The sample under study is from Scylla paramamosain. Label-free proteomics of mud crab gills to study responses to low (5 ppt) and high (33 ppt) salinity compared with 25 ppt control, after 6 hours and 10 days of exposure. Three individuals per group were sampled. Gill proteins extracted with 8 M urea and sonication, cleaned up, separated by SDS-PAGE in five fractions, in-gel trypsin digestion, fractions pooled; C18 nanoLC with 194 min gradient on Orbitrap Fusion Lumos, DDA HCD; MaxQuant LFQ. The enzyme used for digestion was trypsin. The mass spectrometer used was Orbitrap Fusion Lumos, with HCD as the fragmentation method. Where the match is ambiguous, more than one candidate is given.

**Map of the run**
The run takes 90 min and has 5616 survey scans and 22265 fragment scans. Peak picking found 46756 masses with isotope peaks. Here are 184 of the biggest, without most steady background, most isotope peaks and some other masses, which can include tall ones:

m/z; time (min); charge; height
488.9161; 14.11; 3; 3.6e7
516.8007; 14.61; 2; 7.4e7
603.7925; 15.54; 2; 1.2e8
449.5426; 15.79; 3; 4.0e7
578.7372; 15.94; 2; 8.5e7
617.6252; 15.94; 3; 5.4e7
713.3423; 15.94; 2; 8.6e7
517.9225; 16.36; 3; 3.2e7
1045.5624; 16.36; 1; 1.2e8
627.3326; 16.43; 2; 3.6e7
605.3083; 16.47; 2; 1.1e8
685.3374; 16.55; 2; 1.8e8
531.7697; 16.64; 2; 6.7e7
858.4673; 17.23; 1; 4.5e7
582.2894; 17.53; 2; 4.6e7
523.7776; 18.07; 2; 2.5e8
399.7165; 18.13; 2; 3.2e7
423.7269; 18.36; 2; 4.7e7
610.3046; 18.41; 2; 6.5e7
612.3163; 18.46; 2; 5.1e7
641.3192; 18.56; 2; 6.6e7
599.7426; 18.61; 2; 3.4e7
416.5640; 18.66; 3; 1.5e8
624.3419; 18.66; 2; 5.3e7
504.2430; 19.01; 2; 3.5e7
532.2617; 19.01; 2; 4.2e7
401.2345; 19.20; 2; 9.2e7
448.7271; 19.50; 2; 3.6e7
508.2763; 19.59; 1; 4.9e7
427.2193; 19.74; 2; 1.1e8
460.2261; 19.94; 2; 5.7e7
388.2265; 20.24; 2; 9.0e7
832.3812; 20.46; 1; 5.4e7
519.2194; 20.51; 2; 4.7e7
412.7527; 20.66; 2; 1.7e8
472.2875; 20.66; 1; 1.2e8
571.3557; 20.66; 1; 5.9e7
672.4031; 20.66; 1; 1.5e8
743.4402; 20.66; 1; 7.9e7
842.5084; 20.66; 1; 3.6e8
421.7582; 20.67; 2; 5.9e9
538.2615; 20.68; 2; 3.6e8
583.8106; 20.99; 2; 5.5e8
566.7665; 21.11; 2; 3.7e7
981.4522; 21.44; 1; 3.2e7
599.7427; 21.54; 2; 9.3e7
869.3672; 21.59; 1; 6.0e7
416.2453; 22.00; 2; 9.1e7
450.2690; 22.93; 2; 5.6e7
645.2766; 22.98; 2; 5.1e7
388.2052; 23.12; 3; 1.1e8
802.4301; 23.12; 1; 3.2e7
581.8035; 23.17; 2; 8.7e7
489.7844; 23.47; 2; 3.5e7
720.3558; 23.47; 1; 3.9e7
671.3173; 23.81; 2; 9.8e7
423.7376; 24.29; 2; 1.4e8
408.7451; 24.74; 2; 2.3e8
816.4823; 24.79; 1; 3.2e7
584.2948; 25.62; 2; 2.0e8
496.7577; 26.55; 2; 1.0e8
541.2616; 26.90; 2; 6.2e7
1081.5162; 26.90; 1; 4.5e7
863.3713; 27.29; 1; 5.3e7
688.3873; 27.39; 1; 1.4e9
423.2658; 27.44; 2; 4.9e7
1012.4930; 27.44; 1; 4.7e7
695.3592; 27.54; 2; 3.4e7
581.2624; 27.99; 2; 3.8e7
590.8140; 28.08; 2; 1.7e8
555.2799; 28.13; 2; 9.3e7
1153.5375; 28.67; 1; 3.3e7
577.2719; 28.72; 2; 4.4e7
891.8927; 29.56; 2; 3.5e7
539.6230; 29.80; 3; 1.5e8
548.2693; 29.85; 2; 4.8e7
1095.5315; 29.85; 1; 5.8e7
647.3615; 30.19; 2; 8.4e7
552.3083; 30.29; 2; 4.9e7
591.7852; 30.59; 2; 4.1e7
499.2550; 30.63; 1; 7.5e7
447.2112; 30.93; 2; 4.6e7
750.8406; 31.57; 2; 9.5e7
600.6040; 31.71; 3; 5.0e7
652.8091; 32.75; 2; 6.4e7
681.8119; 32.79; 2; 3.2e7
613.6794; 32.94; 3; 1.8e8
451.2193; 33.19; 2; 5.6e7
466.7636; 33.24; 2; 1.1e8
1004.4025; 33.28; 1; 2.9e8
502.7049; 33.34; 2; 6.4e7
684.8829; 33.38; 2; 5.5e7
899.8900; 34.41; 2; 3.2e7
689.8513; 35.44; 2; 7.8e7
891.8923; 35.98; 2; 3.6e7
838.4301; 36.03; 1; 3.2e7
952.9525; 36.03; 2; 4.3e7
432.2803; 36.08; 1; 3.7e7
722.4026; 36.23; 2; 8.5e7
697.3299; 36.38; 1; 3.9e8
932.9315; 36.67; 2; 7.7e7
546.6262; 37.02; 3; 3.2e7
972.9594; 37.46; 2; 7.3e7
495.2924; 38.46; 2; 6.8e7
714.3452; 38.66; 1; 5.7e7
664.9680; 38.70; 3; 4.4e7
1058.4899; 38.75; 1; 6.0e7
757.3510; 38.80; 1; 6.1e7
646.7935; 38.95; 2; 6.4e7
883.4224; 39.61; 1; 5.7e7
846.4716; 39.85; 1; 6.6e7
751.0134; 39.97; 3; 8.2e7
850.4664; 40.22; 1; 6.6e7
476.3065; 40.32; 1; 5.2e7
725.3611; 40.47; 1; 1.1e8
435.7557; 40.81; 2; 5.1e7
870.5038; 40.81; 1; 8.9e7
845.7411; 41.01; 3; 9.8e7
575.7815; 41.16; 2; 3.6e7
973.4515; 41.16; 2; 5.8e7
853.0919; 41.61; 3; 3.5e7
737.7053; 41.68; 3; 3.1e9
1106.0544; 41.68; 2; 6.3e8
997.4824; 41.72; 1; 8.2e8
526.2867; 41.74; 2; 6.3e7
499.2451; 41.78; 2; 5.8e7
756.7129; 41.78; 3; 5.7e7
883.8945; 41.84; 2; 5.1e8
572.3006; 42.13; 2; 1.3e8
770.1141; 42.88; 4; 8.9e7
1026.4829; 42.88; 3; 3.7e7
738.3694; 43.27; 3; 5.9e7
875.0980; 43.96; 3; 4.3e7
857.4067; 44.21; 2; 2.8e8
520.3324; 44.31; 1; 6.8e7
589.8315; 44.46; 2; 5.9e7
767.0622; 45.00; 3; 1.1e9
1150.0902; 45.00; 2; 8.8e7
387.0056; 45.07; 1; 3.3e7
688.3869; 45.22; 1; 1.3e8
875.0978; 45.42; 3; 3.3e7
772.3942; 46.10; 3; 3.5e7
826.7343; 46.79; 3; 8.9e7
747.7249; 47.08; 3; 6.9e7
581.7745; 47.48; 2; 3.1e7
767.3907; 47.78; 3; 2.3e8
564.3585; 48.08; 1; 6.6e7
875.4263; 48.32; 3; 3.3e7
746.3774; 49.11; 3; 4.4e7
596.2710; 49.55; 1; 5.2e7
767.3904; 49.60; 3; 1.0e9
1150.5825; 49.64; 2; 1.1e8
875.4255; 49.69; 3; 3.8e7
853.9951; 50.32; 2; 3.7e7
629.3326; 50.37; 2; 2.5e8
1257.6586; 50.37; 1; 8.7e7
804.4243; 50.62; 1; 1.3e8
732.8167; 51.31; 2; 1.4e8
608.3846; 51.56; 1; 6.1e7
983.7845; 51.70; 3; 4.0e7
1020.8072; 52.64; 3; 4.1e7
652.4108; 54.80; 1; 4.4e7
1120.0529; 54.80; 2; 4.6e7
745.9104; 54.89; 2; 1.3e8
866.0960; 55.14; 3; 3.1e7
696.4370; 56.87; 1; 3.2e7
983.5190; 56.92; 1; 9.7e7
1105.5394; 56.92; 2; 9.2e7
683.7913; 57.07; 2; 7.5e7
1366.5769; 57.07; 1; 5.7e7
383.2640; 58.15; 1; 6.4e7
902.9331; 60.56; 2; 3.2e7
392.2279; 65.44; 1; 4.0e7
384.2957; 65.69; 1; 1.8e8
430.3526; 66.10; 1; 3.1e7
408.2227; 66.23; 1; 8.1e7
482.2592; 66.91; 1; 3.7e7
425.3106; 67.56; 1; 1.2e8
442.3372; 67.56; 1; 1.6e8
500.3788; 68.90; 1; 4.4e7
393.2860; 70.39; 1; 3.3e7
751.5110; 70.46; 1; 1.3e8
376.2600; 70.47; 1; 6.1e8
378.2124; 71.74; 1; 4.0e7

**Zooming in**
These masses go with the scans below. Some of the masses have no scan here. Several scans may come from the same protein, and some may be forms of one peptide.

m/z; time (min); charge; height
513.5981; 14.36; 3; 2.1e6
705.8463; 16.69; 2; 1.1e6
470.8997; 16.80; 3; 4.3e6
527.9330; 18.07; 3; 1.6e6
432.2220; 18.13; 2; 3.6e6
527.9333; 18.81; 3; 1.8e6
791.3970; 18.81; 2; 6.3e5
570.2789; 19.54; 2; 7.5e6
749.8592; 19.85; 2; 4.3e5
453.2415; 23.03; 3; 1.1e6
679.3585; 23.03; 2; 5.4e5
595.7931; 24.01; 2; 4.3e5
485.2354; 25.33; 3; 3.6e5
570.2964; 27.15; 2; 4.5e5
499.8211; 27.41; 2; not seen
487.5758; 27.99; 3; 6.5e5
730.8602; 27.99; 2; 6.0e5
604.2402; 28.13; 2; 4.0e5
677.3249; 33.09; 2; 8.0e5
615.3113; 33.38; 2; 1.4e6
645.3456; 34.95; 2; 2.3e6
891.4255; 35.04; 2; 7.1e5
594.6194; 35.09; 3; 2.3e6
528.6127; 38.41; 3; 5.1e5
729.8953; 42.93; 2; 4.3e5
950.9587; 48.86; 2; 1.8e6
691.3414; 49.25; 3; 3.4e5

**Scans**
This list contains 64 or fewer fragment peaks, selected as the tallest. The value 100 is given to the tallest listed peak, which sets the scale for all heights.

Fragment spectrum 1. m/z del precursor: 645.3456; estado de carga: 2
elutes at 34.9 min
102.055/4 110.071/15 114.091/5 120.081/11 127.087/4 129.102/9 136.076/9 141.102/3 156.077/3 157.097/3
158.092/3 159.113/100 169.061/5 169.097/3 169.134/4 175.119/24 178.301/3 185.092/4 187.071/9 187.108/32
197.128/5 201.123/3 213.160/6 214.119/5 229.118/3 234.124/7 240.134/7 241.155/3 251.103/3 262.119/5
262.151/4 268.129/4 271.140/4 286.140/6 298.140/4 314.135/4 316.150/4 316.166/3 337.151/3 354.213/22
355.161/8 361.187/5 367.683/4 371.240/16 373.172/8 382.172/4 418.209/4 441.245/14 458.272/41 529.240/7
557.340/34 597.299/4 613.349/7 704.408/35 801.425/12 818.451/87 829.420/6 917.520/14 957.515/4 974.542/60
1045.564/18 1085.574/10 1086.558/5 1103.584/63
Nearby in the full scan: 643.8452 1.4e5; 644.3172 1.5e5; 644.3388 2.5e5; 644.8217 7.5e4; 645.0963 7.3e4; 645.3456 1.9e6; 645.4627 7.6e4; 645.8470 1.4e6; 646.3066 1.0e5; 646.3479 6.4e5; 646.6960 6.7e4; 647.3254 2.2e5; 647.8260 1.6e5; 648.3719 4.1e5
Peak labels: imm E at 102.055, imm F at 120.081, internal GV-CO at 129.102, internal GV at 157.097, y1-NH3 at 158.092, a2 at 159.113, internal EG-H2O at 169.061, b2-H2O at 169.097, internal PV-CO at 169.134, y1 at 175.119, internal SP at 185.092, internal EG at 187.071, b2 at 187.108, internal PV at 197.128, internal VE-CO at 201.123, internal VN at 214.119, internal VE at 229.118, internal NF-CO at 234.124, internal NF at 262.119, internal VEG-H2O at 268.129, internal GVN at 271.140, internal VEG at 286.140, b3-H2O at 298.140, b3 at 316.150, y3-NH3 at 354.213, b4-H2O at 355.161, internal VNF at 361.187, y3 at 371.240, b4 at 373.172, internal GVNF at 418.209, y4-NH3 at 441.245, y4 at 458.272, y5 at 557.340, y6 at 704.408, y7-NH3 at 801.425, y7 at 818.451, y8 at 917.520, y9-NH3 at 957.515, y9 at 974.542, y10-H2O at 1085.574, y10-NH3 at 1086.558, y10 at 1103.584
Candidates, best first:
1) SVEGVNFVSPVR (confidence 99%)

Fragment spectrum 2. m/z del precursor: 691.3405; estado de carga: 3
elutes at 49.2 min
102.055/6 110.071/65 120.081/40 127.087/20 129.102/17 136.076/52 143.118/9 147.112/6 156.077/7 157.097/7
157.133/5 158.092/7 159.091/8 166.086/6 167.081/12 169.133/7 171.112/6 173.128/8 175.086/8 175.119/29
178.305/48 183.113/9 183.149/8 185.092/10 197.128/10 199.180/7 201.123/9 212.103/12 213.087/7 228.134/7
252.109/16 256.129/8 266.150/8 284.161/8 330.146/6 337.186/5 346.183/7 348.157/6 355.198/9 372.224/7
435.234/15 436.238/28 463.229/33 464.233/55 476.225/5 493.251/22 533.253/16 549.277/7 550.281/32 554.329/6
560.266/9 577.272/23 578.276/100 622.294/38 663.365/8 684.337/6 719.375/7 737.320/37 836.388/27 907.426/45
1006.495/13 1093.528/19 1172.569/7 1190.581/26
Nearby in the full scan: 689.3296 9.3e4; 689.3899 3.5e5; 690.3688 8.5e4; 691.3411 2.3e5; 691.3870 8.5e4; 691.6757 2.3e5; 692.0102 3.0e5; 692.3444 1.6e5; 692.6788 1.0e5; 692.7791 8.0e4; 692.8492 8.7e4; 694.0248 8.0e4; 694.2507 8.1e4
Peak labels: imm E at 102.055, imm F at 120.081, imm Y at 136.076, y1-NH3 at 158.092, y1 at 175.119, b2-NH3 at 256.129, internal PSV-H2O at 266.150, internal PSV at 284.161, internal SLM[Oxidation]-H2O at 330.146, y3 at 346.183, internal SLM[Oxidation] at 348.157, b3-NH3 at 355.198, b3 at 372.224, y4-NH3 at 476.225, y4 at 493.251, b5-H2O at 554.329, y5 at 622.294, b6 at 719.375, y6 at 737.320, y7 at 836.388, y8 at 907.426, y9 at 1006.495, y10 at 1093.528, y11-H2O at 1172.569, y11 at 1190.581
Candidates, best first:
1) K[Carbamyl]TVSLM[Oxidation]YPSVAVDEFGNR (confidence 50%)
2) [Carbamyl]-KTVSLM[Oxidation]YPSVAVDEFGNR (confidence 35%)

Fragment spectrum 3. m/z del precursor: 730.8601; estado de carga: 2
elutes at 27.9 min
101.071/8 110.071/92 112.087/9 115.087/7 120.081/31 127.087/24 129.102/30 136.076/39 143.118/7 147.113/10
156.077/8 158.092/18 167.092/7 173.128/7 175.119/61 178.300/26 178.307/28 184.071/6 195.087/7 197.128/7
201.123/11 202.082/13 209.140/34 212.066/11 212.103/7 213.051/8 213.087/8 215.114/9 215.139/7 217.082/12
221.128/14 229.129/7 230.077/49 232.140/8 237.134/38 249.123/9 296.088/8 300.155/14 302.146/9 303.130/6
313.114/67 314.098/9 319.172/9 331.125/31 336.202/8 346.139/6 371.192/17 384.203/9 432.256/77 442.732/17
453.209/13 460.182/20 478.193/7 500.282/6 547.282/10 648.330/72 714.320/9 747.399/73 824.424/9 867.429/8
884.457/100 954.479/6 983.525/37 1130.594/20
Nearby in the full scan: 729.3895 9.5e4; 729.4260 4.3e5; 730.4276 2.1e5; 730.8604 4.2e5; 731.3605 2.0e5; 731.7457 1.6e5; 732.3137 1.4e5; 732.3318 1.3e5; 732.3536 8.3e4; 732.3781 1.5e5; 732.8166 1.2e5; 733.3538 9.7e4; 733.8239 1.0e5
Peak labels: imm H at 110.071, imm R-NH3 at 112.087, imm F at 120.081, y1-NH3 at 158.092, internal VT-CO at 173.128, y1 at 175.119, internal VT at 201.123, a2 at 202.082, internal VH-CO at 209.140, b2-H2O at 212.066, b2-NH3 at 213.051, y2-NH3 at 215.114, internal DT at 217.082, internal TF-CO at 221.128, b2 at 230.077, y2 at 232.140, internal VH at 237.134, internal TF at 249.123, y3-NH3 at 302.146, a3 at 303.130, b3-H2O at 313.114, b3-NH3 at 314.098, y3 at 319.172, b3 at 331.125, internal VHV at 336.202, internal FVH at 384.203, y4 at 432.256, y8^2+ at 442.732, internal HVTD at 453.209, b4-H2O at 460.182, b4 at 478.193, y5 at 547.282, y6 at 648.330, b6 at 714.320, y7 at 747.399, y8-NH3 at 867.429, y8 at 884.457, y9 at 983.525, y10 at 1130.594
Candidates, best first:
1) NDTFVHVTDLSGR (confidence 99%)

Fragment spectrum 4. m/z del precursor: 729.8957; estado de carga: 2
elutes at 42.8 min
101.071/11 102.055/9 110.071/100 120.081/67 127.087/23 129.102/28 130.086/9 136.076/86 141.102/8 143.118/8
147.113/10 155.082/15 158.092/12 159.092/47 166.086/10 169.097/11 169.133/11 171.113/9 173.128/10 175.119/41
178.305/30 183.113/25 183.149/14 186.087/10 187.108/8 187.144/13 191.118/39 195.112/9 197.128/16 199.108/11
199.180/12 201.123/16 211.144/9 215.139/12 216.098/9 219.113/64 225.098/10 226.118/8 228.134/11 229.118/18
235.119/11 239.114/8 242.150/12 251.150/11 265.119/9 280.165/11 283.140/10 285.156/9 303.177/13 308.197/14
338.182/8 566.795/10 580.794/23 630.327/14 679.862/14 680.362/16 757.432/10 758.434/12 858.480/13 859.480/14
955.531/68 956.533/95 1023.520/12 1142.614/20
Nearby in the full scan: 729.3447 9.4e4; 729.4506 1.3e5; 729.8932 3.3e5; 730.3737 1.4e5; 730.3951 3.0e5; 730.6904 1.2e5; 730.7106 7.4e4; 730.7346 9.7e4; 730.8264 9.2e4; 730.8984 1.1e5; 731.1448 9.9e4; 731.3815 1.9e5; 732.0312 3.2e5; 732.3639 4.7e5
Peak labels: imm Q at 101.071, imm F at 120.081, y1-NH3 at 158.092, imm W at 159.092, y1 at 175.119, a2 at 191.118, b2 at 219.113, y2 at 303.177, y6 at 757.432, y7 at 858.480, y7 13C at 859.480, y8 at 955.531
Candidates, best first:
1) AFVWPTVQQVQR (confidence 99%)

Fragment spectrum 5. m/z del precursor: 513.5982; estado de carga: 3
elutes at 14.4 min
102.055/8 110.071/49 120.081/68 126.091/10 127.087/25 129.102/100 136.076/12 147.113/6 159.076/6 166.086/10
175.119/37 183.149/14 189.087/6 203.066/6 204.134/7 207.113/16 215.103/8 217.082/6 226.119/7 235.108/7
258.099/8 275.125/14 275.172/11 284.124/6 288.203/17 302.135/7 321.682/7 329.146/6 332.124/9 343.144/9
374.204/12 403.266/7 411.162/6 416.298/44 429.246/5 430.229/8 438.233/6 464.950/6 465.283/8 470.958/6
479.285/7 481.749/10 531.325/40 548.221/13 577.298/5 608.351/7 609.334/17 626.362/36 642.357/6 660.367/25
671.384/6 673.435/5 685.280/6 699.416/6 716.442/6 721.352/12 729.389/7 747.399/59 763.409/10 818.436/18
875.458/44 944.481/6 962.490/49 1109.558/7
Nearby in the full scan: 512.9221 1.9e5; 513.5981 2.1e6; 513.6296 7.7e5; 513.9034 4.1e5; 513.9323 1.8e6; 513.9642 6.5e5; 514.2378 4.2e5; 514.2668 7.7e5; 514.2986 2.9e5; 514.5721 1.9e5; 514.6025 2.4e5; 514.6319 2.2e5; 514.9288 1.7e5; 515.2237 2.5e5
Peak labels: imm E at 102.055, imm F at 120.081, internal AS at 159.076, y1 at 175.119, internal SE-CO at 189.087, internal DS at 203.066, internal SF-CO at 207.113, internal VD at 215.103, internal SE at 217.082, internal SF at 235.108, internal VDS-H2O at 284.124, y2 at 288.203, internal VDS at 302.135, y5-H2O^2+ at 321.682, y6^2+ at 374.204, y3 at 416.298, b4 at 430.229, y8^2+ at 438.233, y9^2+ at 481.749, y4 at 531.325, b5 at 577.298, y5-H2O at 642.357, y5 at 660.367, b7 at 721.352, y6-H2O at 729.389, y6 at 747.399, y7 at 818.436, y8 at 875.458, y9-H2O at 944.481, y9 at 962.490, y10 at 1109.558
Candidates, best first:
1) KVDSFSGASEDKLR (confidence 99%)

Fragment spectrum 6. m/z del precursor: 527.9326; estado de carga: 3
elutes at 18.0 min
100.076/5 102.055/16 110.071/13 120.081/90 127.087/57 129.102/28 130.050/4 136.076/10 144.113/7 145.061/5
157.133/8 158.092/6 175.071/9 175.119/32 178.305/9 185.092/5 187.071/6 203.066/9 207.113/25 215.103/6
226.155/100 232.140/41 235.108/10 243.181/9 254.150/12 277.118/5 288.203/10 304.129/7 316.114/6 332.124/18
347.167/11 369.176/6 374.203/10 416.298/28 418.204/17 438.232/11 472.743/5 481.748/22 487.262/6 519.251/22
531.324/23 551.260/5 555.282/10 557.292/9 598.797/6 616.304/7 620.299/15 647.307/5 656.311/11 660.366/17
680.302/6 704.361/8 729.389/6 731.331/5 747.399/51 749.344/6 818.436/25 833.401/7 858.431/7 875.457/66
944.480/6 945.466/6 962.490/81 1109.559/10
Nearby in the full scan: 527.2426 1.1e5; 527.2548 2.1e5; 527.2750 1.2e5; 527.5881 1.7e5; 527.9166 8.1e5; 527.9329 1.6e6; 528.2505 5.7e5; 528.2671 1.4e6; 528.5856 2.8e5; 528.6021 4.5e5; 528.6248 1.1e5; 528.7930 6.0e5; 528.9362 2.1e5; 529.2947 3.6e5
Peak labels: imm E at 102.055, imm F at 120.081, b2-H2O^2+ at 127.087, a1 at 144.113, internal SG at 145.061, y1-NH3 at 158.092, internal DS-CO at 175.071, y1 at 175.119, b3-NH3^2+ at 185.092, internal DS at 203.066, internal SF-CO at 207.113, internal VD at 215.103, internal SF at 235.108, a2 at 243.181, b2-NH3 at 254.150, y2 at 288.203, b3-NH3 at 369.176, y6^2+ at 374.203, y3 at 416.298, b8^2+ at 418.204, y8^2+ at 438.232, y9-H2O^2+ at 472.743, y9^2+ at 481.748, y4 at 531.324, y10^2+ at 555.282, y11^2+ at 598.797, b5 at 620.299, y12-H2O^2+ at 647.307, y12^2+ at 656.311, y5 at 660.366, y6-H2O at 729.389, y6 at 747.399, y7 at 818.436, y8-NH3 at 858.431, y8 at 875.457, y9-H2O at 944.480, y9-NH3 at 945.466, y9 at 962.490, y10 at 1109.559
Candidates, best first:
1) K[Carbamyl]VDSFSGASEDKLR (confidence 45%)
2) [Carbamyl]-KVDSFSGASEDKLR (confidence 40%)

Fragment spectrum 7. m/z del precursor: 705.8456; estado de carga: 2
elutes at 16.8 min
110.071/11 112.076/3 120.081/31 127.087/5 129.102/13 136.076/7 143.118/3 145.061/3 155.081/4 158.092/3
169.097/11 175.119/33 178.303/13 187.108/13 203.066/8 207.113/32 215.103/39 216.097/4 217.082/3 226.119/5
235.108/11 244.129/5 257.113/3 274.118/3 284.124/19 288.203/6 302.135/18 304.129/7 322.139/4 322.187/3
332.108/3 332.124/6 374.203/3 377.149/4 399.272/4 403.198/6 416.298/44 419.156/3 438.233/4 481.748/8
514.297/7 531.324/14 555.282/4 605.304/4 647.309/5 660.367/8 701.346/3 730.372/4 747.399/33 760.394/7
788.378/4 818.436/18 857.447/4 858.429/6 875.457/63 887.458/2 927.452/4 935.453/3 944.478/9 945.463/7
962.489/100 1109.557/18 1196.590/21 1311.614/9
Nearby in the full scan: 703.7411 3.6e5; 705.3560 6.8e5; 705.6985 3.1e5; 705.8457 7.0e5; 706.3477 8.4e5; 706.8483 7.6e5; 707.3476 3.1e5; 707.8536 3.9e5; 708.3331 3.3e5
Against scan 5, the neutral mass is about 128.10 Da lighter. The peaks in common include that scan's y6, y6^2+, y7, y8, y8^2+, y9, y9^2+ and y10. Moved by the same mass: that scan's b4 to 302.135 (b3 here).
Peak labels: imm F at 120.081, internal SG at 145.061, y1-NH3 at 158.092, y1 at 175.119, a2 at 187.108, internal DS at 203.066, internal SF-CO at 207.113, b2 at 215.103, internal SGA at 216.097, internal SE at 217.082, internal SF at 235.108, internal DK at 244.129, b3-H2O at 284.124, y2 at 288.203, b3 at 302.135, internal SFS-H2O at 304.129, internal SFS at 322.139, internal SED at 332.108, y6^2+ at 374.203, y3-NH3 at 399.272, y3 at 416.298, y8^2+ at 438.233, y9^2+ at 481.748, y4-NH3 at 514.297, y4 at 531.324, y10^2+ at 555.282, y12-H2O^2+ at 647.309, y5 at 660.367, y6-NH3 at 730.372, y6 at 747.399, y7 at 818.436, y8-H2O at 857.447, y8-NH3 at 858.429, y8 at 875.457, y9-H2O at 944.478, y9-NH3 at 945.463, y9 at 962.489, y10 at 1109.557, y11 at 1196.590, y12 at 1311.614
Candidates, best first:
1) VDSFSGASEDKLR (confidence 99%)

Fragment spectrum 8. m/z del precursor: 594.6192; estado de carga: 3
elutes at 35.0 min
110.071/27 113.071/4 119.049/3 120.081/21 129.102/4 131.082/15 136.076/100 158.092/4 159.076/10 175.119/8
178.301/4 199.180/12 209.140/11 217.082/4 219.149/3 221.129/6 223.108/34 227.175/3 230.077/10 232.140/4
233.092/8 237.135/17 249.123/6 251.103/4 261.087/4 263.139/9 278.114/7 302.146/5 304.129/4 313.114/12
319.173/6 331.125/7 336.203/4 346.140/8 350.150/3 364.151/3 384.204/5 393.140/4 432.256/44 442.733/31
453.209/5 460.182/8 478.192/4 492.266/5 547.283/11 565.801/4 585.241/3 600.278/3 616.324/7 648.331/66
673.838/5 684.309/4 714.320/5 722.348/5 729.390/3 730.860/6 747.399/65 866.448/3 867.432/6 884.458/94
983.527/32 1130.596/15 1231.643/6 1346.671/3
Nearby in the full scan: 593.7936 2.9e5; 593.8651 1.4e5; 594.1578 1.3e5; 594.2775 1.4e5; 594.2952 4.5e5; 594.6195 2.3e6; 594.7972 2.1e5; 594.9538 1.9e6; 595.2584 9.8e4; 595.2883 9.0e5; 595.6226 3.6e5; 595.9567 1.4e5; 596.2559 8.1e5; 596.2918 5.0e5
Relative to scan 3, the neutral mass is about 321.13 Da heavier. Recurring here: that scan's y4, y5, y6, y7, y8, y8^2+, y9 and y10.
Peak labels: imm H at 110.071, imm F at 120.081, a2 at 131.082, imm Y at 136.076, y1-NH3 at 158.092, b2 at 159.076, y1 at 175.119, internal VH-CO at 209.140, internal DT at 217.082, internal TF-CO at 221.129, internal SY-CO at 223.108, internal ND at 230.077, y2 at 232.140, internal SY-H2O at 233.092, internal VH at 237.135, internal TF at 249.123, internal SY at 251.103, internal YN at 278.114, y3-NH3 at 302.146, b3-H2O at 304.129, internal NDT-H2O at 313.114, y3 at 319.173, internal NDT at 331.125, internal VHV at 336.203, internal DTF-H2O at 346.140, internal DTF at 364.151, internal FVH at 384.204, internal YND at 393.140, y4 at 432.256, y8^2+ at 442.733, internal HVTD at 453.209, internal NDTF at 478.192, y9^2+ at 492.266, y5 at 547.283, y10^2+ at 565.801, y11^2+ at 616.324, y6 at 648.331, y12^2+ at 673.838, y13-NH3^2+ at 722.348, y7-H2O at 729.390, y13^2+ at 730.860, y7 at 747.399, y8-H2O at 866.448, y8-NH3 at 867.432, y8 at 884.458, y9 at 983.527, y10 at 1130.596, y11 at 1231.643, y12 at 1346.671
Candidates, best first:
1) ASYNDTFVHVTDLSGR (confidence 99%)

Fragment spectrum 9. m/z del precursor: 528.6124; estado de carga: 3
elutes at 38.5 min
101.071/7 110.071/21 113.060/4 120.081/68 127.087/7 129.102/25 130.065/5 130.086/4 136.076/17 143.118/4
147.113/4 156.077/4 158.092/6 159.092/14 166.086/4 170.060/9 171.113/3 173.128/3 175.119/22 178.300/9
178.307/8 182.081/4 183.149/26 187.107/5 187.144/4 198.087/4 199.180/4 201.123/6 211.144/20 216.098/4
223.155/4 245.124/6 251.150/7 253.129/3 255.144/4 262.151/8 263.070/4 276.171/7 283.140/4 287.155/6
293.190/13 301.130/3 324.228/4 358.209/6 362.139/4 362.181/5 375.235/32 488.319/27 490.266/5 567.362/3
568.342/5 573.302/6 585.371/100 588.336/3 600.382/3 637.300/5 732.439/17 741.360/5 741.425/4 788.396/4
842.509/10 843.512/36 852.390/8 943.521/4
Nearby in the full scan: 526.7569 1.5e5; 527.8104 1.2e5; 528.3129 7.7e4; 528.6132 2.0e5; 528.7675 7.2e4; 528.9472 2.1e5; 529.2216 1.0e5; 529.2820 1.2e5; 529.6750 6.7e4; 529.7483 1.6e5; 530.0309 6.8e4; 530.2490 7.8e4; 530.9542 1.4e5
Peak labels: imm Q at 101.071, imm F at 120.081, y1-NH3 at 158.092, internal IS-CO at 173.128, y1 at 175.119, internal PI-CO at 183.149, internal SQ-H2O at 198.087, internal IS at 201.123, internal PI at 211.144, internal SQ at 216.098, y2-NH3 at 245.124, y2 at 262.151, internal DM[Oxidation] at 263.070, b2 at 276.171, y5^2+ at 293.190, internal PII at 324.228, b3-NH3 at 358.209, internal VDM[Oxidation] at 362.139, b3 at 375.235, y4 at 488.319, b4 at 490.266, y5-H2O at 567.362, y5-NH3 at 568.342, b5-CH4SO at 573.302, y5 at 585.371, b5 at 637.300, y6 at 732.439, b7-CH4SO at 788.396, b7 at 852.390
Candidates, best first:
1) FKVDM[Oxidation]SQFPIISR (confidence 99%)

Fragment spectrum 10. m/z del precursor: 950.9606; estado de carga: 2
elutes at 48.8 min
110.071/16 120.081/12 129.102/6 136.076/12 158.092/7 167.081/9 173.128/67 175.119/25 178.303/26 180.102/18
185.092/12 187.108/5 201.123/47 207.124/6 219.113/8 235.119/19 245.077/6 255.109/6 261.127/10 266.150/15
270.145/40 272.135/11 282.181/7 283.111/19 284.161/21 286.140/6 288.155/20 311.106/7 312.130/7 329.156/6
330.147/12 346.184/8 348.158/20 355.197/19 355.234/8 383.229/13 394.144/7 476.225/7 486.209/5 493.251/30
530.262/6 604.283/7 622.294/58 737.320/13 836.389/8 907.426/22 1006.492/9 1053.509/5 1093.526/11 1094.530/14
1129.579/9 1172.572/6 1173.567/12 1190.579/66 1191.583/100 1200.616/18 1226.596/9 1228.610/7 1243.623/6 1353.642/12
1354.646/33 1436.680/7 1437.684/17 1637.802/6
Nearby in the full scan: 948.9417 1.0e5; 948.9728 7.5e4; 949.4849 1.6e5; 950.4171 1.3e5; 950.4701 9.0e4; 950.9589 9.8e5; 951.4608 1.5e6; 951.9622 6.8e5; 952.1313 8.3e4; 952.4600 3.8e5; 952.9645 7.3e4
Peak labels: imm F at 120.081, imm Y at 136.076, y1-NH3 at 158.092, internal PS-H2O at 167.081, a2 at 173.128, y1 at 175.119, internal PS at 185.092, internal VS at 187.108, b2 at 201.123, internal DE at 245.077, internal LM[Oxidation] at 261.127, internal PSV-H2O at 266.150, b3-H2O at 270.145, y2-NH3 at 272.135, internal M[Oxidation]Y-CO at 283.111, internal PSV at 284.161, internal AVD at 286.140, b3 at 288.155, internal M[Oxidation]Y at 311.106, y3-NH3 at 329.156, internal SLM[Oxidation]-H2O at 330.147, y3 at 346.184, internal SLM[Oxidation] at 348.158, internal PSVA at 355.197, b4-H2O at 383.229, y4-NH3 at 476.225, y4 at 493.251, b5-H2O at 530.262, y5-H2O at 604.283, y5 at 622.294, y6 at 737.320, y7 at 836.389, y8 at 907.426, y9 at 1006.492, y10 at 1093.526, y10 13C at 1094.530, y11-H2O at 1172.572, y11 at 1190.579, y12 at 1353.642, y13-CH4SO at 1436.680
Candidates, best first:
1) TVSLM[Oxidation]YPSVAVDEFGNR (confidence 99%)

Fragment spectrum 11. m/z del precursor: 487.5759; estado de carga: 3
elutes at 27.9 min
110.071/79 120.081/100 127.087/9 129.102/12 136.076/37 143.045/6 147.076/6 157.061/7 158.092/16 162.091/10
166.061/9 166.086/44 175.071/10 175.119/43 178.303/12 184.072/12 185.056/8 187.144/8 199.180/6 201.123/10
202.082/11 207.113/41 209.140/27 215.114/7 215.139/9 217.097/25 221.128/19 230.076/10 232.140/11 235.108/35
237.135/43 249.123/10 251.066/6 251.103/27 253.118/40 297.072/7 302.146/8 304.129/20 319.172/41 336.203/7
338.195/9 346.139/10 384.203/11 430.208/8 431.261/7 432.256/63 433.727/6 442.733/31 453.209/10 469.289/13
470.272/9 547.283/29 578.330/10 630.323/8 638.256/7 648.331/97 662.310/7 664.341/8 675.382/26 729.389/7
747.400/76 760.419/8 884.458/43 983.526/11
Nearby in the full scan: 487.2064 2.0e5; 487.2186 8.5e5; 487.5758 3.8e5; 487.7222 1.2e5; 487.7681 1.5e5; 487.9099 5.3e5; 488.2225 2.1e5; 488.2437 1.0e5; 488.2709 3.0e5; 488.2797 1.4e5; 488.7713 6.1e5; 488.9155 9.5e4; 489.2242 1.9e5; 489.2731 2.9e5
Same neutral mass as scan 3, at another charge and at about the same time. Shared peaks include scan 3's y3, y4, y5, y6, y7, y8, y8^2+ and y9.
Peak labels: imm H at 110.071, imm F at 120.081, y1-NH3 at 158.092, y1 at 175.119, internal VT at 201.123, a2 at 202.082, internal VH-CO at 209.140, y2-NH3 at 215.114, internal TF-CO at 221.128, b2 at 230.076, y2 at 232.140, internal VH at 237.135, internal TF at 249.123, y3-NH3 at 302.146, y3 at 319.172, internal VHV at 336.203, internal FVH at 384.203, y4 at 432.256, y8-H2O^2+ at 433.727, y8^2+ at 442.733, internal HVTD at 453.209, y5 at 547.283, y6-H2O at 630.323, y6 at 648.331, y7-H2O at 729.389, y7 at 747.400, y8 at 884.458, y9 at 983.526
Candidates, best first:
1) NDTFVHVTDLSGR (confidence 99%)

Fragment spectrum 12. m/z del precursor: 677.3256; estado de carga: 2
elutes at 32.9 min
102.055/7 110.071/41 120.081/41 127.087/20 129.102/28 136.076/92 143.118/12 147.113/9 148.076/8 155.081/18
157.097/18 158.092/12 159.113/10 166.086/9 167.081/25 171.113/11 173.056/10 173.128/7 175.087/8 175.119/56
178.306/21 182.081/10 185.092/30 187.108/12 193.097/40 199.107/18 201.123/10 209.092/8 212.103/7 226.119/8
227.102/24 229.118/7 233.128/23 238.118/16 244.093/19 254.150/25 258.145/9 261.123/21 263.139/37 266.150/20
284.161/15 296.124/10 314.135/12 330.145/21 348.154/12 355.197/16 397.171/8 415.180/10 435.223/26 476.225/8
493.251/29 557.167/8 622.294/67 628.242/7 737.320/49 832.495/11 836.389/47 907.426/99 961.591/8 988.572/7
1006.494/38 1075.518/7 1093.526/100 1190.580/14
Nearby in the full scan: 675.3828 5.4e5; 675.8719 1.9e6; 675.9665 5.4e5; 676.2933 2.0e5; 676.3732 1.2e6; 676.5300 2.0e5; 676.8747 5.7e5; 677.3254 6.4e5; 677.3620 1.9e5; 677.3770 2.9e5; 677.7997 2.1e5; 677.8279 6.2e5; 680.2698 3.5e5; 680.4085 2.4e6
Relative to scan 10, the neutral mass is about 547.27 Da lighter. The peaks in common include that scan's y4, y5, y6, y7, y8, y9, y10 and y11.
Peak labels: imm E at 102.055, imm F at 120.081, imm Y at 136.076, internal VA-CO at 143.118, internal PS-CO at 157.097, y1-NH3 at 158.092, internal SV-CO at 159.113, internal PS-H2O at 167.081, internal VA at 171.113, y1 at 175.119, internal PS at 185.092, internal SV at 187.108, a2 at 233.128, internal SVA at 258.145, b2 at 261.123, internal PSV-H2O at 266.150, internal PSV at 284.161, b3-H2O at 330.145, b3 at 348.154, internal PSVA at 355.197, internal AVDE at 415.180, y4-NH3 at 476.225, y4 at 493.251, y5 at 622.294, y6 at 737.320, y7 at 836.389, y8 at 907.426, y9 at 1006.494, y10-H2O at 1075.518, y10 at 1093.526, y11 at 1190.580
Candidates, best first:
1) YPSVAVDEFGNR (confidence 99%)

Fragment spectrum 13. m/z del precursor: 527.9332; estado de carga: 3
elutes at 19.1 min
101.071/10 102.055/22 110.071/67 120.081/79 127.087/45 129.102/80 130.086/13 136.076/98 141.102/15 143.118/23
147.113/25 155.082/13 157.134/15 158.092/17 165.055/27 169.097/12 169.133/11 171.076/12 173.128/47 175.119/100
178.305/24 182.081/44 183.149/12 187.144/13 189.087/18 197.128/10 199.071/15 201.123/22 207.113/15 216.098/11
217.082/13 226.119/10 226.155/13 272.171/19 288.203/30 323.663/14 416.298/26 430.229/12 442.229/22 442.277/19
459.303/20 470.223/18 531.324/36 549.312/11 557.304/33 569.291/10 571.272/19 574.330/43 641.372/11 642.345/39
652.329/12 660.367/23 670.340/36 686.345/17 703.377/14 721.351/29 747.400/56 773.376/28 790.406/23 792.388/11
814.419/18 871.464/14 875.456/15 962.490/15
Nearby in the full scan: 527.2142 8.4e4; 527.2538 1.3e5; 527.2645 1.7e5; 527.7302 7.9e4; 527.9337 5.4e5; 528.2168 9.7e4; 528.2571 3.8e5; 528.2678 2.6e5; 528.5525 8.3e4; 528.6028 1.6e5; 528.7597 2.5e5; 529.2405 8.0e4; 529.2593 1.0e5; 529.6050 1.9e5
Compared with scan 5, the neutral mass is about 43.01 Da heavier. Shared peaks include that scan's b4, b7, y1 and y2. Shifted by that mass: that scan's y3 to 459.303, y4 to 574.330, y5 to 703.377, y6 to 790.406.
Peak labels: imm E at 102.055, imm F at 120.081, y1-NH3 at 158.092, y1 at 175.119, internal SGA at 216.098, y2 at 288.203, b6-H2O^2+ at 323.663, b4 at 430.229, y3-NH3 at 442.277, y3 at 459.303, y4-NH3 at 557.304, y4 at 574.330, y5-NH3 at 686.345, y5 at 703.377, b7 at 721.351, y6-NH3 at 773.376, y6 at 790.406, b8 at 792.388
Candidates, best first:
1) KVDSFSGASEDK[Carbamyl]LR (confidence 90%)

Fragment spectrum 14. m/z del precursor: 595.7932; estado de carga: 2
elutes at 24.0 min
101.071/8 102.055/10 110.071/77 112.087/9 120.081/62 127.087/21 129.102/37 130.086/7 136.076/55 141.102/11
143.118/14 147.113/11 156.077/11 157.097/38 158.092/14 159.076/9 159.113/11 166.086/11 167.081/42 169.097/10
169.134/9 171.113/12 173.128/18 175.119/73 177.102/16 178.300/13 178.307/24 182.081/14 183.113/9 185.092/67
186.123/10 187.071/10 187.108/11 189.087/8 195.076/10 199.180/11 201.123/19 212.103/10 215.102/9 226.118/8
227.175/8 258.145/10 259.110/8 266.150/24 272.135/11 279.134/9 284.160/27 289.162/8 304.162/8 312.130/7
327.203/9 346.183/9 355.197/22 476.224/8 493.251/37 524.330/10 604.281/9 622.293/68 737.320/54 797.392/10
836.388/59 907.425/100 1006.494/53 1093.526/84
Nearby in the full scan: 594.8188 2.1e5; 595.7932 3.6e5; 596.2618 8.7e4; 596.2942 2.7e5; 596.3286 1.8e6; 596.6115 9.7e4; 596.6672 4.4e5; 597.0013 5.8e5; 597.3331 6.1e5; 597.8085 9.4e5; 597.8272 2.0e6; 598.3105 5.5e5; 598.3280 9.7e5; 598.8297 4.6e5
Against scan 12, the neutral mass is about 163.06 Da lighter. Shared peaks include scan 12's y1, y4, y5, y6, y7, y8, y9 and y10. Moved by the same mass: scan 12's b3 to 185.092 (b2 here).
Peak labels: imm E at 102.055, imm R-NH3 at 112.087, imm F at 120.081, internal VA-CO at 143.118, a2 at 157.097, y1-NH3 at 158.092, internal SV-CO at 159.113, b2-H2O at 167.081, internal SV-H2O at 169.097, internal VA at 171.113, y1 at 175.119, b2 at 185.092, internal SV at 187.108, internal VD at 215.102, internal SVA at 258.145, b3-H2O at 266.150, y2-NH3 at 272.135, b3 at 284.160, y2 at 289.162, a4 at 327.203, y3 at 346.183, b4 at 355.197, y4-NH3 at 476.224, y4 at 493.251, y5-H2O at 604.281, y5 at 622.293, y6 at 737.320, y7 at 836.388, y8 at 907.425, y9 at 1006.494, y10 at 1093.526
Candidates, best first:
1) PSVAVDEFGNR (confidence 99%)

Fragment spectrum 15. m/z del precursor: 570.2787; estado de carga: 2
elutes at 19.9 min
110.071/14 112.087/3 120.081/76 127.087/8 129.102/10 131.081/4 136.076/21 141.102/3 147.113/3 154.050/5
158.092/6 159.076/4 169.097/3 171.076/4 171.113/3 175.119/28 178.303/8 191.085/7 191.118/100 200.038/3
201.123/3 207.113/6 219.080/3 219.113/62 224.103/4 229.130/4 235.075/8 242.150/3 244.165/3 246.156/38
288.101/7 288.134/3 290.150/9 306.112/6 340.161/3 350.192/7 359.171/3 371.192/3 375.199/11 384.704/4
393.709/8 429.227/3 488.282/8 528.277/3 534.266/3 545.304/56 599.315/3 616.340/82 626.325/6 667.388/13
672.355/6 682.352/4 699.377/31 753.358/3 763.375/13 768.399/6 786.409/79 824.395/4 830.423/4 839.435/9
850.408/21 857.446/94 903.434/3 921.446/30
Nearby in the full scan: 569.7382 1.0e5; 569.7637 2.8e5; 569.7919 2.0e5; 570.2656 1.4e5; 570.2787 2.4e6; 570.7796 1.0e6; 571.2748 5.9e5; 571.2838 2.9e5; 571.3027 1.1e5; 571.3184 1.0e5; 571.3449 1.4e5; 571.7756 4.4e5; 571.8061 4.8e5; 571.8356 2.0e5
Peak labels: imm R-NH3 at 112.087, imm F at 120.081, internal AS-CO at 131.081, y1-NH3 at 158.092, internal AS at 159.076, internal GL at 171.113, y1 at 175.119, internal M[Oxidation]A-CO at 191.085, a2 at 191.118, internal M[Oxidation]A at 219.080, b2 at 219.113, y2-NH3 at 229.130, internal SM[Oxidation] at 235.075, internal AGL at 242.150, y2 at 246.156, internal ASM[Oxidation]-H2O at 288.101, b3 at 290.150, internal ASM[Oxidation] at 306.112, b4-H2O at 359.171, internal AGLE at 371.192, y3 at 375.199, y4 at 488.282, y5-NH3 at 528.277, y5 at 545.304, y6-NH3 at 599.315, y6 at 616.340, y7-CH4SO at 699.377, y7 at 763.375, y8-CH4SO at 786.409, y8 at 850.408, y9-CH4SO at 857.446, y9-H2O at 903.434, y9 at 921.446
Candidates, best first:
1) AFASM[Oxidation]AGLEAR (confidence 99%)

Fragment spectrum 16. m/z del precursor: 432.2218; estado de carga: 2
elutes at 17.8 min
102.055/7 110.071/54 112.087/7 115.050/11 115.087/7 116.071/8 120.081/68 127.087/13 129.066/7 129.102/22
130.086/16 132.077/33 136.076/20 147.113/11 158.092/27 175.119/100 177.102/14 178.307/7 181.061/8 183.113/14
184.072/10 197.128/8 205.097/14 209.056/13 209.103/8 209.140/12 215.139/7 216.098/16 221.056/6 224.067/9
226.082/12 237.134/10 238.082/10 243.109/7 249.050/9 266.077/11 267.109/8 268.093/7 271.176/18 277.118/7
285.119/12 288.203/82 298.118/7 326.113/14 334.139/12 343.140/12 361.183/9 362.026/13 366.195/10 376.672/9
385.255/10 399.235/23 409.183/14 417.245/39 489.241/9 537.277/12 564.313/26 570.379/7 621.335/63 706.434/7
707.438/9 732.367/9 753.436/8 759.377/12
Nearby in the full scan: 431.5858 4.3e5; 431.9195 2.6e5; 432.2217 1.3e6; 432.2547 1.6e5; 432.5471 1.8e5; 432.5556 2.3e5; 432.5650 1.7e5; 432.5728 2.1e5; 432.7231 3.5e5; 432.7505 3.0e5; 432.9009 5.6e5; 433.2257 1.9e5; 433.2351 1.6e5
Peak labels: imm E at 102.055, imm R-NH3 at 112.087, imm F at 120.081, y1-NH3 at 158.092, y1 at 175.119, internal GF-CO at 177.102, internal GF at 205.097, b2-NH3 at 226.082, b2 at 243.109, y2-NH3 at 271.176, internal FE at 277.118, y2 at 288.203, internal GFE at 334.139, y6-H2O^2+ at 366.195, y3-H2O at 399.235, y3 at 417.245, y4 at 564.313, y5 at 621.335, y6-NH3 at 732.367
Candidates, best first:
1) NQGFEIR (confidence 99%)

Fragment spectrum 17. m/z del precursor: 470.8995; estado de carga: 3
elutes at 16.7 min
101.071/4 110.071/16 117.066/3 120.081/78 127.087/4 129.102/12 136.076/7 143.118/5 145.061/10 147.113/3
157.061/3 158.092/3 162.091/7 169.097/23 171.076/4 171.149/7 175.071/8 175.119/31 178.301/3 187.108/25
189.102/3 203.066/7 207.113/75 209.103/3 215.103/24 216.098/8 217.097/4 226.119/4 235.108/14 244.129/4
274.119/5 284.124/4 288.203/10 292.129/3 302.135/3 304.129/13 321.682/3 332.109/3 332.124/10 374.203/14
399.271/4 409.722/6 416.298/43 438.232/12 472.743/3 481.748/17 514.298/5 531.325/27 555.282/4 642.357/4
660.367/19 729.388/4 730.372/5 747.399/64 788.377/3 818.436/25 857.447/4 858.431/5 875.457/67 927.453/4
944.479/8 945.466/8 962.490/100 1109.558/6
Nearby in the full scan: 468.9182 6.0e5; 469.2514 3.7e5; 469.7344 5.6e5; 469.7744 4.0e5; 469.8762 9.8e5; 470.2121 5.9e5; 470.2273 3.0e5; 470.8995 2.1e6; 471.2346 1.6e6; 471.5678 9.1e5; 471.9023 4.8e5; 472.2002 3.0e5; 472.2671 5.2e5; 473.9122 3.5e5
Same neutral mass as scan 7, at another charge and at about the same time. Recurring here: that scan's y6^2+, y7, y8, y8^2+, y9, y9^2+, y10 and y10^2+.
Peak labels: internal SG-CO at 117.066, imm F at 120.081, internal SG at 145.061, y1-NH3 at 158.092, internal DS-CO at 175.071, y1 at 175.119, a2 at 187.108, internal DS at 203.066, internal SF-CO at 207.113, b2 at 215.103, internal SGA at 216.098, internal SF-H2O at 217.097, internal SF at 235.108, internal DK at 244.129, internal FSG-H2O at 274.119, b3-H2O at 284.124, y2 at 288.203, internal FSG at 292.129, b3 at 302.135, y5-H2O^2+ at 321.682, internal SED at 332.109, y6^2+ at 374.203, y3-NH3 at 399.271, y7^2+ at 409.722, y3 at 416.298, y8^2+ at 438.232, y9-H2O^2+ at 472.743, y9^2+ at 481.748, y4-NH3 at 514.298, y4 at 531.325, y10^2+ at 555.282, y5-H2O at 642.357, y5 at 660.367, y6-H2O at 729.388, y6-NH3 at 730.372, y6 at 747.399, y7 at 818.436, y8-H2O at 857.447, y8-NH3 at 858.431, y8 at 875.457, y9-H2O at 944.479, y9-NH3 at 945.466, y9 at 962.490, y10 at 1109.558
Candidates, best first:
1) VDSFSGASEDKLR (confidence 99%)

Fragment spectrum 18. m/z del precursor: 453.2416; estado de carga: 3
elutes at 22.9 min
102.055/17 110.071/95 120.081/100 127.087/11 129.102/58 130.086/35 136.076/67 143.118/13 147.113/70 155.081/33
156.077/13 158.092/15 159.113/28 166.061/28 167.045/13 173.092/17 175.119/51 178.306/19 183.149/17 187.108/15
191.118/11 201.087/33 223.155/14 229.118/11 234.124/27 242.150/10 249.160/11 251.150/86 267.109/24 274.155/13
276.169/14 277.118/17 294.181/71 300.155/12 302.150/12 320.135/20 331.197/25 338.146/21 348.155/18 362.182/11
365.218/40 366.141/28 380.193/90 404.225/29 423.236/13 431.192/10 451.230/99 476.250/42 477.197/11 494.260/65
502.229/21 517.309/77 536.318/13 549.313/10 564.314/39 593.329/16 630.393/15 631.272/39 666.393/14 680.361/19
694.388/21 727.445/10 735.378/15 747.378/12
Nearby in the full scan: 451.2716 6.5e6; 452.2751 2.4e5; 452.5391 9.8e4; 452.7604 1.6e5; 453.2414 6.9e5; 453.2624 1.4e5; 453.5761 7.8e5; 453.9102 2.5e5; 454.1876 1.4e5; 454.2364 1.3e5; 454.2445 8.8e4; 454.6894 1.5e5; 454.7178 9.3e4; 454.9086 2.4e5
Peak labels: imm E at 102.055, imm H at 110.071, imm F at 120.081, y1-H2O at 129.102, y1-NH3 at 130.086, y1 at 147.113, internal SV-CO at 159.113, internal EA-CO at 173.092, internal SV at 187.108, internal EA at 201.087, a2 at 223.155, internal VE at 229.118, b2 at 251.150, internal HE at 267.109, y2-H2O at 276.169, y2 at 294.181, internal VEA at 300.155, internal HEA-H2O at 320.135, internal HEA at 338.146, internal EAF at 348.155, b3-H2O at 362.182, y3 at 365.218, b3 at 380.193, a4 at 423.236, b4 at 451.230, y4-H2O at 476.250, y4 at 494.260, a5 at 536.318, b5 at 564.314, y5 at 593.329, y6 at 680.361, b7-H2O at 747.378
Candidates, best first:
1) IHEALNSVEAFK (confidence 99%)

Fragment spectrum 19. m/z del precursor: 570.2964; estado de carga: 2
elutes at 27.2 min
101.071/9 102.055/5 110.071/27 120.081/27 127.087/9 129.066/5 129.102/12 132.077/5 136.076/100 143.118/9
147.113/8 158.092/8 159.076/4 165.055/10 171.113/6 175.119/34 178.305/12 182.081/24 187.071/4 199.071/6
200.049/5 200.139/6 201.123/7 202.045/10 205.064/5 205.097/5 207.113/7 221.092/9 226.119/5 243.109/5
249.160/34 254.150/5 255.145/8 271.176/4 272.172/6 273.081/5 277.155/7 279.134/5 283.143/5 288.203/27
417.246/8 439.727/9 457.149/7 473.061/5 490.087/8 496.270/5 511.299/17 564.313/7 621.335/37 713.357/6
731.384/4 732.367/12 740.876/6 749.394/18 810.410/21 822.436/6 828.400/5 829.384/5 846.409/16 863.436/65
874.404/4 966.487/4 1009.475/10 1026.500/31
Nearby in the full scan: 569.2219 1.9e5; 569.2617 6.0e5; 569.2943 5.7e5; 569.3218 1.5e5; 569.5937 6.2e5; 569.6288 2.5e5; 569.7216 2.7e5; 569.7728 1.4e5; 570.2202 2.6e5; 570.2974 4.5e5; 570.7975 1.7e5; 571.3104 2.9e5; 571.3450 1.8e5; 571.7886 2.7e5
Against scan 16, this peptide measures about 276.15 Da heavier. Shared peaks include scan 16's y1, y2, y3, y4 and y5.
Peak labels: imm Q at 101.071, imm E at 102.055, imm F at 120.081, imm Y at 136.076, y1-NH3 at 158.092, y1 at 175.119, internal GF at 205.097, internal NQ at 243.109, a2 at 249.160, y2-NH3 at 271.176, b2 at 277.155, y2 at 288.203, y3 at 417.246, y4 at 564.313, y5 at 621.335, y6-H2O at 731.384, y6-NH3 at 732.367, y6 at 749.394, y7-NH3 at 846.409, y7 at 863.436, y8-NH3 at 1009.475, y8 at 1026.500
Candidates, best first:
1) IYNQGFEIR (confidence 99%)

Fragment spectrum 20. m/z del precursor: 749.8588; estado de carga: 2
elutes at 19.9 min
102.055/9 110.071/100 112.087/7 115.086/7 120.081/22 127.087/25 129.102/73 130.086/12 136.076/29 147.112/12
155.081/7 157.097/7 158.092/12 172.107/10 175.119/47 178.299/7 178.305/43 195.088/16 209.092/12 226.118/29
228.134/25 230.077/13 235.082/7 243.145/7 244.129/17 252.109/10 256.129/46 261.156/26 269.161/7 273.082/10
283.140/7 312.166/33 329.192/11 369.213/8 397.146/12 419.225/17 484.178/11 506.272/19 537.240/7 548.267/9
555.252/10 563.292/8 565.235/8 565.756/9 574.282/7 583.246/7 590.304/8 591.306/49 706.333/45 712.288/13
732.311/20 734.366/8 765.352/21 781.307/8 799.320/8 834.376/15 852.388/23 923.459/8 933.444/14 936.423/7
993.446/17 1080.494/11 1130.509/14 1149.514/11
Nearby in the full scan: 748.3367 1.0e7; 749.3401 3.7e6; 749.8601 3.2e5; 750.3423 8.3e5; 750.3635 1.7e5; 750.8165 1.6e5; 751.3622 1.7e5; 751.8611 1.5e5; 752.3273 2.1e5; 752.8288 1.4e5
Peak labels: imm E at 102.055, imm H at 110.071, y1-H2O at 129.102, y1-NH3 at 130.086, y1 at 147.112, a2 at 228.134, y2-H2O at 243.145, y2-NH3 at 244.129, b2 at 256.129, y2 at 261.156, b3 at 369.213, internal HGSD at 397.146, y4 at 419.225, b4 at 506.272, y5 at 548.267, b5 at 563.292, y11^2+ at 565.756, y7 at 734.366, b7 at 765.352, b8-H2O at 834.376, b8 at 852.388, b9-H2O at 933.444, y9 at 936.423, y10 at 993.446, b10 at 1080.494, y11 at 1130.509, b11-H2O at 1149.514
Candidates, best first:
1) [Formyl]-NIIHGSDSVESANK (confidence 85%)

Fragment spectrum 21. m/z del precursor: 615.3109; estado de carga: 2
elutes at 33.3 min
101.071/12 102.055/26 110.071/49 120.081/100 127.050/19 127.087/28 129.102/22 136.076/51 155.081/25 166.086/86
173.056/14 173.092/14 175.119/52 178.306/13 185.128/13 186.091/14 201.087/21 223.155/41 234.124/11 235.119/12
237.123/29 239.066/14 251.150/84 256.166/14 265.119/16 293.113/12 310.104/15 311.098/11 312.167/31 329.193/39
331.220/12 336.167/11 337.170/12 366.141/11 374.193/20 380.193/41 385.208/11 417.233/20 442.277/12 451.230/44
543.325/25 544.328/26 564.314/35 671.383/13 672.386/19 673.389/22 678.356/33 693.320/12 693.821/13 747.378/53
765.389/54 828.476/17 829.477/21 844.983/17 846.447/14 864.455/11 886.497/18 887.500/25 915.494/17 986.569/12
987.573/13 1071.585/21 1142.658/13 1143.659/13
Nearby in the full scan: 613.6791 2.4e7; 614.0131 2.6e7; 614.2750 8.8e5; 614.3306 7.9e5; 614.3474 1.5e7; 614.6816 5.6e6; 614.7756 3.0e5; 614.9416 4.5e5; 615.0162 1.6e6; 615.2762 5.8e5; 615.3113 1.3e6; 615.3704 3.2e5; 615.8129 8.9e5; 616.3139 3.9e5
Against scan 18, the neutral mass is about 128.10 Da lighter. Recurring here: that scan's b2, b3, b4 and b5. Moved by the same mass: that scan's y2 to 166.086 (y1 here), y3 to 237.123 (y2 here).
Peak labels: imm E at 102.055, imm H at 110.071, imm F at 120.081, y1 at 166.086, internal EA-CO at 173.092, internal AL at 185.128, internal EA at 201.087, a2 at 223.155, y2 at 237.123, b2 at 251.150, b7-H2O^2+ at 374.193, b3 at 380.193, b4 at 451.230, b5 at 564.314, b6 at 678.356, b7-H2O at 747.378, b7 at 765.389, b8-H2O at 846.447, b8 at 864.455
Candidates, best first:
1) IHEALNSVEAF (confidence 99%)

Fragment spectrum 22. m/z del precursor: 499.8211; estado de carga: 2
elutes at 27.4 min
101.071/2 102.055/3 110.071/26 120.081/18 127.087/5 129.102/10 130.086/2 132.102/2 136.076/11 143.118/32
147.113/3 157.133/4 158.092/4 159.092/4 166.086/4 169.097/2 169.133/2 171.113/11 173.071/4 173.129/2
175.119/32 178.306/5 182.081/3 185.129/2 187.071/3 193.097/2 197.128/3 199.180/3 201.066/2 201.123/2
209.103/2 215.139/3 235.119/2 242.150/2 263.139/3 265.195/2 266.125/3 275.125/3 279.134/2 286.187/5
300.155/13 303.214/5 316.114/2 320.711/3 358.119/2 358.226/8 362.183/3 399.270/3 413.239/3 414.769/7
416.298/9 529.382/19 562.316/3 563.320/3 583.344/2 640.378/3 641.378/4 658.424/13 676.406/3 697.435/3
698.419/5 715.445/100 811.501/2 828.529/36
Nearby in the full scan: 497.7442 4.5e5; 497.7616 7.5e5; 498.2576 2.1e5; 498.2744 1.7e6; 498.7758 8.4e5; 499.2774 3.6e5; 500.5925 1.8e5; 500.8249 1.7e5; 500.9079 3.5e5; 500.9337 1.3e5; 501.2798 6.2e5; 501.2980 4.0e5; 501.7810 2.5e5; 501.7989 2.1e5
Peak labels: imm E at 102.055, a2 at 143.118, y1-NH3 at 158.092, b2 at 171.113, y1 at 175.119, internal GE at 187.071, y4^2+ at 265.195, y2-NH3 at 286.187, internal IGE at 300.155, y2 at 303.214, y5-H2O^2+ at 320.711, y6^2+ at 358.226, y3-NH3 at 399.270, internal LIGE at 413.239, y7^2+ at 414.769, y3 at 416.298, y4 at 529.382, b6 at 583.344, y5 at 658.424, y6-H2O at 697.435, y6-NH3 at 698.419, y6 at 715.445, y7-NH3 at 811.501, y7 at 828.529
Candidates, best first:
1) GLIGEIIKR (confidence 99%)

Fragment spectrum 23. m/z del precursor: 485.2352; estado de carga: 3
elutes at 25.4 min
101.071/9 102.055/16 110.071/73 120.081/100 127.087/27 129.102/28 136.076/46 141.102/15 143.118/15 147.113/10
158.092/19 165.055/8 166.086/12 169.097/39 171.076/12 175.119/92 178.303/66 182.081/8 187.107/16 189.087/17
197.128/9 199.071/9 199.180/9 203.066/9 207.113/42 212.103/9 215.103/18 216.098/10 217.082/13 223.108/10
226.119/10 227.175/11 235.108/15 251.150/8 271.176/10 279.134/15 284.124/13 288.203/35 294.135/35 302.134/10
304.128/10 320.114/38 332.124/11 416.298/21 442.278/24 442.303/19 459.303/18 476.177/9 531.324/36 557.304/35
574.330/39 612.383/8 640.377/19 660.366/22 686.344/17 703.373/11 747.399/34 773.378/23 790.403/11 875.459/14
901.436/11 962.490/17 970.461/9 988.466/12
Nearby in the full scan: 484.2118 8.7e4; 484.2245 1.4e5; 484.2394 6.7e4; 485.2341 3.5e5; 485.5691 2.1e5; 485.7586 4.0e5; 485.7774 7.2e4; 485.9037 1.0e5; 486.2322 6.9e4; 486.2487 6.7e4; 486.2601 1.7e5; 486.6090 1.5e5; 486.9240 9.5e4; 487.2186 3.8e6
Peak labels: none made
Candidates, best first: no peptide assigned

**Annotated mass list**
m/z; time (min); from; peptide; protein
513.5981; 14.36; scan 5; KVDSFSGASEDKLR; Thioredoxin (L7XAL0)
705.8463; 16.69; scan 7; VDSFSGASEDKLR; Thioredoxin (L7XAL0)
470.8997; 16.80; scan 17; VDSFSGASEDKLR; Thioredoxin (L7XAL0)
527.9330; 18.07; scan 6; K[Carbamyl]VDSFSGASEDKLR (site uncertain); Thioredoxin (L7XAL0)
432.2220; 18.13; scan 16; NQGFEIR; Dipeptidyl peptidase 1 (A0AAW0UW75)
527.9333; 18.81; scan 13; KVDSFSGASEDK[Carbamyl]LR; Thioredoxin (L7XAL0)
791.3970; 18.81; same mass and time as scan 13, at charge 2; KVDSFSGASEDK[Carbamyl]LR; Thioredoxin (L7XAL0)
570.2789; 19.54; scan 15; AFASM[Oxidation]AGLEAR; Dipeptidyl peptidase 1 (A0AAW0UW75)
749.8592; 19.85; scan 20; [Formyl]-NIIHGSDSVESANK; Nucleoside diphosphate kinase (A0AAW0TL89)
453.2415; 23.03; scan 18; IHEALNSVEAFK; maleylacetoacetate isomerase (A0AAW0UGG4)
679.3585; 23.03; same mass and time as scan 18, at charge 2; IHEALNSVEAFK; maleylacetoacetate isomerase (A0AAW0UGG4)
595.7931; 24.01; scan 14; PSVAVDEFGNR; Dipeptidyl peptidase 1 (A0AAW0UW75)
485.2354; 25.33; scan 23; unlabelled; -
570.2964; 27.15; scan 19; IYNQGFEIR; Dipeptidyl peptidase 1 (A0AAW0UW75)
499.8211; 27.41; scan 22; GLIGEIIKR; Nucleoside diphosphate kinase (A0AAW0TL89)
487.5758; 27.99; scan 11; NDTFVHVTDLSGR; 40S ribosomal protein S14 (A0AAW0SJN3)
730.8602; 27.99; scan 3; NDTFVHVTDLSGR; 40S ribosomal protein S14 (A0AAW0SJN3)
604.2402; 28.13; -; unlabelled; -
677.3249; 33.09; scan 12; YPSVAVDEFGNR; Dipeptidyl peptidase 1 (A0AAW0UW75)
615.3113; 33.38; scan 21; IHEALNSVEAF; maleylacetoacetate isomerase (A0AAW0UGG4)
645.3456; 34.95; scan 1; SVEGVNFVSPVR; Dipeptidyl peptidase 1 (A0AAW0UW75)
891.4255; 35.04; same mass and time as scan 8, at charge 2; ASYNDTFVHVTDLSGR; 40S ribosomal protein S14 (A0AAW0SJN3)
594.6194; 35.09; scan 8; ASYNDTFVHVTDLSGR; 40S ribosomal protein S14 (A0AAW0SJN3)
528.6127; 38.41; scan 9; FKVDM[Oxidation]SQFPIISR; maleylacetoacetate isomerase (A0AAW0UGG4)
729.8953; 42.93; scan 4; AFVWPTVQQVQR; Flotillin-1 (V9I2Y8)
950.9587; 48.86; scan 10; TVSLM[Oxidation]YPSVAVDEFGNR; Dipeptidyl peptidase 1 (A0AAW0UW75)
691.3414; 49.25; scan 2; K[Carbamyl]TVSLM[Oxidation]YPSVAVDEFGNR (site uncertain); Dipeptidyl peptidase 1 (A0AAW0UW75)

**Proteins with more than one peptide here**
- Scans 1, 2, 10, 12, 14, 15, 16 and 19: 8 peptides of Dipeptidyl peptidase 1 (O3P69_007585, A0AAW0UW75). These scans cover residues 31-48, 54-62, 201-212 and 222-232 of its 423 residues.
- Scans 3, 8 and 11: 2 peptides of 40S ribosomal protein S14 (O3P69_011331, A0AAW0SJN3). These scans cover residues 35-50 of its 160 residues.
- Scans 5, 6, 7, 13 and 17: 2 peptides of Thioredoxin (O3P69_016429, L7XAL0). These scans cover residues 85-98 of its 105 residues.
- Scans 9, 18 and 21: 3 peptides of maleylacetoacetate isomerase (O3P69_003691, A0AAW0UGG4). These scans cover residues 173-197 of its 212 residues.
- Scans 20 and 22: 2 peptides of Nucleoside diphosphate kinase (O3P69_020034, A0AAW0TL89). These scans cover residues 39-47 and 135-148 of its 415 residues.